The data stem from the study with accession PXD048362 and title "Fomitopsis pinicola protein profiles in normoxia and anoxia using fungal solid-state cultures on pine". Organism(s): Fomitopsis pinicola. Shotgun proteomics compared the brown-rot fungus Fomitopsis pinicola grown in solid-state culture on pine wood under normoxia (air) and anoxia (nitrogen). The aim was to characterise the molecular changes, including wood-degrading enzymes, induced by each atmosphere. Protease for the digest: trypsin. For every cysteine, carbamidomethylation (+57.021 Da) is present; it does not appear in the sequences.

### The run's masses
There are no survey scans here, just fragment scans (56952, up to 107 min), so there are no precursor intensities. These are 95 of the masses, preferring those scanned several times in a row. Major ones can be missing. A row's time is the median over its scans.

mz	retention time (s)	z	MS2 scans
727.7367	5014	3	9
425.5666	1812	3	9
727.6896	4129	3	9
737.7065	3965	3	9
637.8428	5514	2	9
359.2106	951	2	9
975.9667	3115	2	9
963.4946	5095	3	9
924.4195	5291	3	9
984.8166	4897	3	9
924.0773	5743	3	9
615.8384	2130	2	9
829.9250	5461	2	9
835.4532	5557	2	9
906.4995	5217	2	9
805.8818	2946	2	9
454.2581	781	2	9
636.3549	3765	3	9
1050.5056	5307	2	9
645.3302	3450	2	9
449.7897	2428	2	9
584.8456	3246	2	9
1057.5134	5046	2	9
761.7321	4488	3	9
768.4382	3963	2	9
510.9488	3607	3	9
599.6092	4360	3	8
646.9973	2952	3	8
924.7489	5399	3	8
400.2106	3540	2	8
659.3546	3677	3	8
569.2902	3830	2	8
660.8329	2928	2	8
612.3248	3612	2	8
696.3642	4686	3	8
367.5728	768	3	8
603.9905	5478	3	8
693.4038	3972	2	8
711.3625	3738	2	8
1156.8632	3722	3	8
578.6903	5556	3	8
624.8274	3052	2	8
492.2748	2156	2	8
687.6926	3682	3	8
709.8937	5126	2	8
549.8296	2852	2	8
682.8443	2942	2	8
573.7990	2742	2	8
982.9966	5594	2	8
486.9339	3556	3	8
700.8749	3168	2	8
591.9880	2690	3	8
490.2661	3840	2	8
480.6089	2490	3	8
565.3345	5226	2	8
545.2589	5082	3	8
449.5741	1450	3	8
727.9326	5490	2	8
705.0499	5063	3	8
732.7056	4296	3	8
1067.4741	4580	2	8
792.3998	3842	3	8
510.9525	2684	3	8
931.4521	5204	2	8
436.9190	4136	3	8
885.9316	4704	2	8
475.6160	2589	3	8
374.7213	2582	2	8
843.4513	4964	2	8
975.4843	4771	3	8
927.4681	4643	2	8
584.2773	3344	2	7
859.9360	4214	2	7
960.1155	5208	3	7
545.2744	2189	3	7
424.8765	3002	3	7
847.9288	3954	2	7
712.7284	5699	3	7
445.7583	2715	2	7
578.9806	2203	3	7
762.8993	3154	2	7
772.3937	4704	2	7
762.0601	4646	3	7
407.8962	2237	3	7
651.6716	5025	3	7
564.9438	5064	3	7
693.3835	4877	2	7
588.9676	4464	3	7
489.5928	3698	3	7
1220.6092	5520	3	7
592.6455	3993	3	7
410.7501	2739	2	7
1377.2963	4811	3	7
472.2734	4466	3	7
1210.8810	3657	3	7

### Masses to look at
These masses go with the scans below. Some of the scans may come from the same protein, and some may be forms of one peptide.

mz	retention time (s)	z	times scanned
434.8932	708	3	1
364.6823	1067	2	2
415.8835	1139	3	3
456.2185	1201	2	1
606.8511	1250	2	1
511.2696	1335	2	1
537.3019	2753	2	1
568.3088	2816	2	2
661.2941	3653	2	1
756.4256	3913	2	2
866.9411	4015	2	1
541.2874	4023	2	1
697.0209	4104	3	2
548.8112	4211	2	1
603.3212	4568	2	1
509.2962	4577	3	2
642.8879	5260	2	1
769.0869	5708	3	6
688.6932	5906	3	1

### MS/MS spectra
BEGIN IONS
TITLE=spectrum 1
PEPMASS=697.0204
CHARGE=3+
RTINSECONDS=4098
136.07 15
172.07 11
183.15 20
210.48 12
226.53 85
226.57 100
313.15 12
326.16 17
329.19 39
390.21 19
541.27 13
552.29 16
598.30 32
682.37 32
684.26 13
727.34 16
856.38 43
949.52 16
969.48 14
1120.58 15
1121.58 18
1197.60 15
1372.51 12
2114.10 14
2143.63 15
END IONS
Fragment matches:
- 329.19: y3 +GPR
- 541.27: y5 +PD
- 598.30: y6 +G
- 727.34: y7 +E
- 856.38: y8 +E
- 969.48: y9 +L
- 682.37: b5
- 390.21: b6^2 +P
- 949.52: b8 +LG
- 1120.58: b10 +NG
- 326.16: b2-NH3
- 552.29: b10-NH3^2
- 172.07: int(GN)
- 1121.58: b10 13C
Rank 1: WRPELPLGNGLEEGPDGPR
Match probability: 0.99
Source protein: FAD dependent oxidoreductase domain-containing protein (FOMPIDRAFT_1030038, S8E7N8, Fomitopsis schrenkii)

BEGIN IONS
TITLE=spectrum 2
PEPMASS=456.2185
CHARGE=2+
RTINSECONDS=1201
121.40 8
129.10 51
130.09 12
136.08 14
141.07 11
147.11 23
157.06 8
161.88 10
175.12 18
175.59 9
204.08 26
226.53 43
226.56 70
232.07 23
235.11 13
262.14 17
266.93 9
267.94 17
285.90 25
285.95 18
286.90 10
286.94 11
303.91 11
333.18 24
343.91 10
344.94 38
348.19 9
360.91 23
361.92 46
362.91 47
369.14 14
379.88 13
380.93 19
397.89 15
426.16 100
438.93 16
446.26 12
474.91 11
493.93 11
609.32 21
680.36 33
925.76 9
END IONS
Fragment matches:
- 147.11: y1 +K
- 262.14: y2 +D
- 333.18: y3 +A
- 446.26: y4 +L
- 609.32: y5 +Y
- 680.36: y6 +A
- 232.07: b2 +AC
- 129.10: y1-H2O
- 130.09: y1-NH3
- 204.08: a2
- 348.19: int(AYL)
- 136.08: Imm-Y
Rank 1: ACAYLADK
Match probability: 0.99
Source protein: FAD dependent oxidoreductase domain-containing protein (FOMPIDRAFT_1030038, S8E7N8, Fomitopsis schrenkii)

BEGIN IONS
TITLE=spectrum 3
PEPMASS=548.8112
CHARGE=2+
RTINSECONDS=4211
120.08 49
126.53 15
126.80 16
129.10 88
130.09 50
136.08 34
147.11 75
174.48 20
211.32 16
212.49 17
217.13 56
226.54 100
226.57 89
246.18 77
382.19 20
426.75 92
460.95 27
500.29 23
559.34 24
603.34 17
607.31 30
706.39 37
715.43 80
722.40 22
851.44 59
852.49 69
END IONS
Fragment matches: none
Rank 1: no reliable match

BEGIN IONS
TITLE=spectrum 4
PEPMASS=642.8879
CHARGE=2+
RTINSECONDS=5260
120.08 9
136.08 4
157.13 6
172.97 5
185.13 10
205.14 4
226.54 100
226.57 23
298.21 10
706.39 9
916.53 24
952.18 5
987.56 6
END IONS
Fragment matches:
- 706.39: y6
- 916.53: y8 +PI
- 987.56: y9 +A
- 185.13: b2 +AL
- 298.21: b3 +L
- 157.13: a2
- 120.08: Imm-F
Rank 1: ALLAPIFVDAVR
Match probability: 0.90
Source protein: Conserved oligomeric Golgi complex subunit 8 (FOMPIDRAFT_1046312, S8EFL1, Fomitopsis schrenkii)

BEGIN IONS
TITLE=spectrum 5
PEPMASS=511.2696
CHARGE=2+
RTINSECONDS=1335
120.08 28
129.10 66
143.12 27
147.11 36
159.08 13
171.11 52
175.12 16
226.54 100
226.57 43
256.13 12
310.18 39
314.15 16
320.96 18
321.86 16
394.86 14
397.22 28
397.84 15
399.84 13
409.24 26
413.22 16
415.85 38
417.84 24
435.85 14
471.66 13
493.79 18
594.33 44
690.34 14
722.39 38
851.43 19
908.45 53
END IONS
Fragment matches:
- 147.11: y1 +K
- 310.18: y2 +Y
- 409.24: y3 +V
- 594.33: y6 +GGA
- 722.39: y8 +GA
- 851.43: y9 +E
- 908.45: y10 +G
- 171.11: b2 +LG
- 129.10: y1-H2O
- 143.12: a2
Rank 1: LGEGAGGAVYK
Match probability: 0.99
Source protein: mitogen-activated protein kinase kinase (FOMPIDRAFT_1024909, S8DXH5, Fomitopsis schrenkii)

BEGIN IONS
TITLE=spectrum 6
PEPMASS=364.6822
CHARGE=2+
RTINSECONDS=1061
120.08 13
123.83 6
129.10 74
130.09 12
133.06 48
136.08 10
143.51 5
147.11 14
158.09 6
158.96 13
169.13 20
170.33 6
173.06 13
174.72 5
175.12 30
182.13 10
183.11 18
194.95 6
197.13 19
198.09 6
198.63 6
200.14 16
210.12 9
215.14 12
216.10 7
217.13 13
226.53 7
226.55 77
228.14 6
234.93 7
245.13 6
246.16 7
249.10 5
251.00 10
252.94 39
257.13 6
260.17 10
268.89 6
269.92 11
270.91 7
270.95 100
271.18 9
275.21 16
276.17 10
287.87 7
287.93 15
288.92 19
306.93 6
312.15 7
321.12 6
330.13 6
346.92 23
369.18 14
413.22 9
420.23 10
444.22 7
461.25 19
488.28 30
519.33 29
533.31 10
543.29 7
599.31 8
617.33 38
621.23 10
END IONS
Fragment matches: none
Rank 1: no reliable match

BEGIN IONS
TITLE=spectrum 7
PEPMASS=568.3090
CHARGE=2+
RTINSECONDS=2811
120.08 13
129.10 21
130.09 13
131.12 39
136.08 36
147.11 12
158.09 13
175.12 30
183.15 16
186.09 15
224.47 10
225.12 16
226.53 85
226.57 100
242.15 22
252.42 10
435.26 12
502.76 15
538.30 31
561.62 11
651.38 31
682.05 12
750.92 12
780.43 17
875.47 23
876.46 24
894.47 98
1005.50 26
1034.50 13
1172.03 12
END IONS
Fragment matches:
- 175.12: y1 +R
- 538.30: y4 +SLY
- 651.38: y5 +L
- 780.43: y6 +E
- 894.47: y7 +N
- 242.15: b2 +LQ
- 158.09: y1-NH3
- 876.46: y7-H2O
- 1005.50: y8-NH3
- 502.76: y8-H2O^2
- 225.12: b2-NH3
- 136.08: Imm-Y
Rank 1: LQNELSLYR
Match probability: 0.99
Source protein: Succinate dehydrogenase [ubiquinone] iron-sulfur subunit, mitochondrial (FOMPIDRAFT_1133380, S8DUS9, Fomitopsis schrenkii)

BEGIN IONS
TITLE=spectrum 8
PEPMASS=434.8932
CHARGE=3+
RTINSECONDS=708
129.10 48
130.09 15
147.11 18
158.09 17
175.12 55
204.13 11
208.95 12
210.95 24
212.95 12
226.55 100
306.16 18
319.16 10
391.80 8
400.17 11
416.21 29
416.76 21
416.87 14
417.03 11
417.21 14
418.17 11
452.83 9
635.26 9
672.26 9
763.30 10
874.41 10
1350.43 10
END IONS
Fragment matches:
- 147.11: y1 +K
- 204.13: y2 +G
- 319.16: y3 +D
- 635.26: y7
- 129.10: y1-H2O
- 130.09: y1-NH3
Rank 1: KATKPAAGSGDDGK
Match probability: 0.90
Source protein: Histone H2B (FOMPIDRAFT_1022957, S8FL52, Fomitopsis schrenkii)

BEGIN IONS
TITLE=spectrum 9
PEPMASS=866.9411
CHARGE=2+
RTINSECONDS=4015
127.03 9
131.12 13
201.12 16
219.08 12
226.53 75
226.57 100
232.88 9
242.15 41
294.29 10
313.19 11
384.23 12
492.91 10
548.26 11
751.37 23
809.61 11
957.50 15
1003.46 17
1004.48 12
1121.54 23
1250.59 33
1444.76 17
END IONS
Fragment matches:
- 751.37: y7
- 1121.54: y11
- 1250.59: y12 +E
- 242.15: b2 +LQ
- 313.19: b3 +A
- 384.23: b4 +A
Rank 1: LQAAVEGEALGAFAEEK
Match probability: 0.90
Source protein: Protein transport protein SEC31 (FOMPIDRAFT_1021433, S8ESB8, Fomitopsis schrenkii)

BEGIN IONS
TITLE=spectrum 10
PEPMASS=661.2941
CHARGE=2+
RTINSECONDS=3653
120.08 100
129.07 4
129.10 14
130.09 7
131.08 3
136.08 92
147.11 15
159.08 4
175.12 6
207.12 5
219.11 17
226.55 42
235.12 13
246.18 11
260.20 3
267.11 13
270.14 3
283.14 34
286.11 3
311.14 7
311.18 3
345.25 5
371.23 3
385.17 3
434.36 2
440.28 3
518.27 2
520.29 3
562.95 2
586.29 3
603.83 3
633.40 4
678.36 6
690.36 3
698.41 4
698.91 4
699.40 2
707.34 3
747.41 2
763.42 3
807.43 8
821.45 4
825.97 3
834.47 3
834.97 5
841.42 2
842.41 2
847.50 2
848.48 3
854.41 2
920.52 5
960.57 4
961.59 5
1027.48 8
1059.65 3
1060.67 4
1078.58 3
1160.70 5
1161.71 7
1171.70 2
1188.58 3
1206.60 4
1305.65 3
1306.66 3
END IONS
Fragment matches:
- 147.11: y1 +K
- 260.20: y2 +L
- 520.29: y4 +ME
- 678.36: y6 +SA
- 841.42: y7 +Y
- 1027.48: y9 +DA
- 129.10: y1-H2O
- 130.09: y1-NH3
- 371.23: y3-H2O
- 267.11: a2
- 136.08: Imm-Y
Rank 1: YMDAYSAMELK
Match probability: 0.99
Source protein: Ribosomal protein S9 (FOMPIDRAFT_1022053, S8FRK2, Fomitopsis schrenkii)

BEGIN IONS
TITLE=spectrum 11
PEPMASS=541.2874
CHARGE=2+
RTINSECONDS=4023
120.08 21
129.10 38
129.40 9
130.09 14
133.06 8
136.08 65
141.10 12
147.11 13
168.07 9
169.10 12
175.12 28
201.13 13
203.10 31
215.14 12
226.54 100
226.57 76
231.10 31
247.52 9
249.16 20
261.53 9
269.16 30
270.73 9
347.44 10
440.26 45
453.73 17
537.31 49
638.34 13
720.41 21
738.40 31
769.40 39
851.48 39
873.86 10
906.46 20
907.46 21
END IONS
Fragment matches:
- 175.12: y1 +R
- 738.40: y5
- 851.48: y6 +L
- 231.10: b2 +TE
- 907.46: b7
- 203.10: a2
- 136.08: Imm-Y
Rank 1: TELTYLWR
Match probability: 0.85
Other possibilities: none of these, 0.15
Source protein: FAD dependent oxidoreductase domain-containing protein (FOMPIDRAFT_1030038, S8E7N8, Fomitopsis schrenkii)

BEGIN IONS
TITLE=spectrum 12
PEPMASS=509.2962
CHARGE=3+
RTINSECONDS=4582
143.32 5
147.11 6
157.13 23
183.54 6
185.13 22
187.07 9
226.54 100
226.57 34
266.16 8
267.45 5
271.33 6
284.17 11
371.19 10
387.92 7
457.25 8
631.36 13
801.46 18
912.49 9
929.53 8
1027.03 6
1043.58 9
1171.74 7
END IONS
Fragment matches:
- 147.11: y1 +K
- 284.17: y2 +H
- 631.36: y5 +AYL
- 801.46: y7 +GL
- 929.53: y8 +Q
- 185.13: b2 +LA
- 371.19: b4 +EG
- 266.16: y2-H2O
- 912.49: y8-NH3
- 157.13: a2
Rank 1: LAEGILQGLAYLHK
Match probability: 0.99
Source protein: mitogen-activated protein kinase kinase (FOMPIDRAFT_1024909, S8DXH5, Fomitopsis schrenkii)

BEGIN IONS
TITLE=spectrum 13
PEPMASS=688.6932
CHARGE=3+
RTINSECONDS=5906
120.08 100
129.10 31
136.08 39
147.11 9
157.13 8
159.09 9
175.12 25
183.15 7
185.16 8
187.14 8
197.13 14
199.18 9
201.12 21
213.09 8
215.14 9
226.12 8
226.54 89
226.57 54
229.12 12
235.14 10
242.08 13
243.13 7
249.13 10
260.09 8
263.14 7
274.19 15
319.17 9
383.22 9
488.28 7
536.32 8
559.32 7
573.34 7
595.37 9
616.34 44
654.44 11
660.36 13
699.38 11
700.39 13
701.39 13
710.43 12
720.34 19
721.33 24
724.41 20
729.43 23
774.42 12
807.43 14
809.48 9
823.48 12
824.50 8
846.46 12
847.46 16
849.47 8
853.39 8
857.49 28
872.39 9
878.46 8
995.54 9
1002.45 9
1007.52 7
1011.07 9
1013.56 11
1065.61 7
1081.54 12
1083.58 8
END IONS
Fragment matches:
- 175.12: y1 +R
- 274.19: y2 +V
- 573.34: y5 +AID
- 660.36: y6 +S
- 807.43: y7 +F
- 878.46: y8 +A
- 1007.52: y9 +E
- 263.14: b2 +VY
- 701.39: b6
- 235.14: a2
- 120.08: Imm-F
- 136.08: Imm-Y
Rank 1: VYEPVLVAGEEAFSAIDVR
Match probability: 0.99
Source protein: Ribosomal protein S9 (FOMPIDRAFT_1022053, S8FRK2, Fomitopsis schrenkii)

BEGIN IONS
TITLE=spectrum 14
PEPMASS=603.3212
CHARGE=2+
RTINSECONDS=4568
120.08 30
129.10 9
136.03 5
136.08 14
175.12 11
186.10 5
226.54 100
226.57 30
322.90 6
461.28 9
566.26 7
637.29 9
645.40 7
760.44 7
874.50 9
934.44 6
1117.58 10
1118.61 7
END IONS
Fragment matches:
- 175.12: y1 +R
- 566.26: b5
- 637.29: b6 +A
- 136.08: Imm-Y
Rank 1: MTYLGAISPPR
Match probability: 0.60
Other possibilities: none of these, 0.40
Source protein: Uncharacterized protein (FOMPIDRAFT_115980, S8EB47, Fomitopsis schrenkii), if the peptide is right

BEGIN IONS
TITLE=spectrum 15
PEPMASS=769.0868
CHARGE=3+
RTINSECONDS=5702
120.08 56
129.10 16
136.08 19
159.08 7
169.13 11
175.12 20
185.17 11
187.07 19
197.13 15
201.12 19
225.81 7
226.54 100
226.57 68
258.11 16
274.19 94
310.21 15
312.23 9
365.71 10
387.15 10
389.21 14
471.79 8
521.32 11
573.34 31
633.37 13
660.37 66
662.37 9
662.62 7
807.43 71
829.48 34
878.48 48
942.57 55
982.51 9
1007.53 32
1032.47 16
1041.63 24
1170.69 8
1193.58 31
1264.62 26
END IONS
Against scan 13, the neutral mass is about 241.18 Da heavier. The peaks in common include that scan's y1, y2, y5, y6, y7, y8 and y9. Shifted by that mass: that scan's b6 to 942.57 (b8 here).
Fragment matches:
- 175.12: y1 +R
- 274.19: y2 +V
- 389.21: y3 +D
- 573.34: y5 +AI
- 660.37: y6 +S
- 807.43: y7 +F
- 878.48: y8 +A
- 1007.53: y9 +E
- 1193.58: y11 +GE
- 1264.62: y12 +A
- 633.37: b5
- 365.71: b6^2 +P
- 829.48: b7 +V
- 942.57: b8 +L
- 471.79: b8^2
- 1041.63: b9 +V
- 521.32: b9^2
- 159.08: int(SA)
- 169.13: int(PV-CO)
- 187.07: int(GE)
- 197.13: int(PV)
- 258.11: int(AGE)
- 310.21: int(PVL)
- 312.23: int(VLV)
- 387.15: int(AGEE)
- 120.08: Imm-F
- 136.08: Imm-Y
Rank 1: LKVYEPVLVAGEEAFSAIDVR
Match probability: 0.99
Source protein: Ribosomal protein S9 (FOMPIDRAFT_1022053, S8FRK2, Fomitopsis schrenkii)

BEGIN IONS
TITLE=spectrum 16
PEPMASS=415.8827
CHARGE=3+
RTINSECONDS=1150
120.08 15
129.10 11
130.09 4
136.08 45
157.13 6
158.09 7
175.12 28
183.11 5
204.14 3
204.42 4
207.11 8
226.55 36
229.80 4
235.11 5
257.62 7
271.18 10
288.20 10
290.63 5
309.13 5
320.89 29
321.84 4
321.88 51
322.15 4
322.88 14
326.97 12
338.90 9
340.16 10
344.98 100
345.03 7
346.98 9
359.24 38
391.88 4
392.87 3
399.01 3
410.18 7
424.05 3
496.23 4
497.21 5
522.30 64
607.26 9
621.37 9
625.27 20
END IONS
Fragment matches:
- 175.12: y1 +R
- 288.20: y2 +L
- 359.24: y3 +A
- 522.30: y4 +Y
- 621.37: y5 +V
- 309.13: b4
- 410.18: b5 +T
- 497.21: b6 +S
- 625.27: b7 +Q
- 158.09: y1-NH3
- 271.18: y2-NH3
- 607.26: b7-H2O
- 207.11: int(YA-CO)
- 235.11: int(YA)
- 136.08: Imm-Y
Rank 1: GGGHTSQVYALR
Match probability: 0.75
Other possibilities: GGGHTSQVYAIR, 0.25
Source protein: Ribosomal protein S9 (FOMPIDRAFT_1022053, S8FRK2, Fomitopsis schrenkii)

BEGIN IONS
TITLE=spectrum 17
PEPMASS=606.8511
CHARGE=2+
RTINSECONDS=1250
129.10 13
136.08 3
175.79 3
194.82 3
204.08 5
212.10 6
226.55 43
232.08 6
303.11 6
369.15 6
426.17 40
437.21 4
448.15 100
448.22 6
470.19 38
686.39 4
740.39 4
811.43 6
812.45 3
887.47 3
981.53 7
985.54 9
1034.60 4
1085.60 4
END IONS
Fragment matches:
- 686.39: y6
- 985.54: y9 +VAE
Rank 1: KVVAEPTIAER
Match probability: 0.60
Other possibilities: none of these, 0.40
Source protein: Protein transport protein SEC31 (FOMPIDRAFT_1021433, S8ESB8, Fomitopsis schrenkii), if the peptide is right

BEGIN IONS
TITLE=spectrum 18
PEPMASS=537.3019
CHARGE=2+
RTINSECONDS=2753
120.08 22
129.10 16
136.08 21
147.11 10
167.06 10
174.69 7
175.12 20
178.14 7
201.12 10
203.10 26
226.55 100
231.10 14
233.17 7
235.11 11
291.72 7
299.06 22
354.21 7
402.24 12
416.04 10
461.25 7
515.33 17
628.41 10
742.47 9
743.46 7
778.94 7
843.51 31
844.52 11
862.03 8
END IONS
Fragment matches:
- 175.12: y1 +R
- 402.24: y3 +NL
- 515.33: y4 +I
- 628.41: y5 +L
- 843.51: y7 +TN
- 231.10: b2 +TE
- 203.10: a2
Rank 1: TETNLINLR
Match probability: 0.99
Source protein: MIF4G-domain-containing protein (DAEQUDRAFT_668165, A0A165R2M3, Daedalea quercina)

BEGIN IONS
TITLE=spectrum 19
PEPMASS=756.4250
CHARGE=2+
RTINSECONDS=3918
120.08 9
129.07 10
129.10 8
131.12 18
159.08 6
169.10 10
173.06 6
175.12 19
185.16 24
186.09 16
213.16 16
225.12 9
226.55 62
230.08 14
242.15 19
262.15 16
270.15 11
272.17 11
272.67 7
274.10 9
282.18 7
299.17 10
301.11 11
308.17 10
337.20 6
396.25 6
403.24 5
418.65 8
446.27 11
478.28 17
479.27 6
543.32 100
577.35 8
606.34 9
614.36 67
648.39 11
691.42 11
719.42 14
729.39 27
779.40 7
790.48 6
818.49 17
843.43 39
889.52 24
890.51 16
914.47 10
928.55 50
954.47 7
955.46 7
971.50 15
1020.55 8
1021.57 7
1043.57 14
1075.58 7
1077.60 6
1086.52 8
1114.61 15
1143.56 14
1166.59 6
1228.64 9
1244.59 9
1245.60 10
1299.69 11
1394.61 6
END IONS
Fragment matches:
- 175.12: y1 +R
- 928.55: y8
- 1043.57: y9 +D
- 1114.61: y10 +A
- 1299.69: y12 +AN
- 213.16: b2 +IV
- 185.16: a2
Rank 1: IVANADPTESLILR
Match probability: 0.90
Source protein: Protein transport protein SEC31 (FOMPIDRAFT_1021433, S8ESB8, Fomitopsis schrenkii)
Likely co-fragmented peptide: LQGLGHLVAMTGDGANDAPALSR (3+, m/z 755.39): b2 242.15, y2 262.15, b3 299.17, y4 446.27, y5 543.32, b6 606.34, y6 614.36, b7 719.42, y7 729.39, b8 818.49, y8 843.43, b9 889.52, y9 914.47, y10 971.50, y11 1086.52, y13 1244.59

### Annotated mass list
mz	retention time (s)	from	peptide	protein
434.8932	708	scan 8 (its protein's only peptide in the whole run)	KATKPAAGSGDDGK	Histone H2B (S8FL52) (rests on one peptide)
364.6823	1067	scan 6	unlabelled	-
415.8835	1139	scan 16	GGGHTSQVYALR (I or L uncertain)	Ribosomal protein S9 (S8FRK2)
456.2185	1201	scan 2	ACAYLADK	FAD dependent oxidoreductase domain-containing protein (S8E7N8)
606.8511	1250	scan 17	KVVAEPTIAER (uncertain)	Protein transport protein SEC31 (S8ESB8), if the peptide is right
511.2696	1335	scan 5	LGEGAGGAVYK	mitogen-activated protein kinase kinase (S8DXH5)
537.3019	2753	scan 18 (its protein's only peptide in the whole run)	TETNLINLR	MIF4G-domain-containing protein (A0A165R2M3) (rests on one peptide)
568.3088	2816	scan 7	LQNELSLYR	Succinate dehydrogenase [ubiquinone] iron-sulfur subunit, mitochondrial (S8DUS9)
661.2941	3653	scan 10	YMDAYSAMELK	Ribosomal protein S9 (S8FRK2)
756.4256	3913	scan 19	IVANADPTESLILR	Protein transport protein SEC31 (S8ESB8)
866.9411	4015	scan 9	LQAAVEGEALGAFAEEK	Protein transport protein SEC31 (S8ESB8)
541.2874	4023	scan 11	TELTYLWR	FAD dependent oxidoreductase domain-containing protein (S8E7N8)
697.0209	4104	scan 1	WRPELPLGNGLEEGPDGPR	FAD dependent oxidoreductase domain-containing protein (S8E7N8)
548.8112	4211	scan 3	unlabelled	-
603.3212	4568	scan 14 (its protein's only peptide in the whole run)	MTYLGAISPPR (uncertain)	Uncharacterized protein (S8EB47), if the peptide is right (rests on one peptide)
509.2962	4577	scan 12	LAEGILQGLAYLHK	mitogen-activated protein kinase kinase (S8DXH5)
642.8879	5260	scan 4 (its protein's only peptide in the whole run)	ALLAPIFVDAVR	Conserved oligomeric Golgi complex subunit 8 (S8EFL1) (rests on one peptide)
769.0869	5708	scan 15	LKVYEPVLVAGEEAFSAIDVR	Ribosomal protein S9 (S8FRK2)
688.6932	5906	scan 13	VYEPVLVAGEEAFSAIDVR	Ribosomal protein S9 (S8FRK2)

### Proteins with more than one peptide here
- Scans 1, 2 and 11: 3 peptides of FAD dependent oxidoreductase domain-containing protein (FOMPIDRAFT_1030038, S8E7N8, Fomitopsis schrenkii). These scans cover residues 184-191 and 438-464 of its 488 residues.
- Scans 5 and 12: 2 peptides of mitogen-activated protein kinase kinase (FOMPIDRAFT_1024909, S8DXH5, Fomitopsis schrenkii). These scans cover residues 131-141 and 230-243 of its 439 residues.
- Scans 9 and 19: 2 peptides of Protein transport protein SEC31 (FOMPIDRAFT_1021433, S8ESB8, Fomitopsis schrenkii). These scans cover residues 109-122 and 451-467 of its 1468 residues. Scan 17 may belong here too.
- Scans 10, 13, 15 and 16: 4 peptides of Ribosomal protein S9 (FOMPIDRAFT_1022053, S8FRK2, Fomitopsis schrenkii). These scans cover residues 47-67, 72-83 and 97-107 of its 144 residues.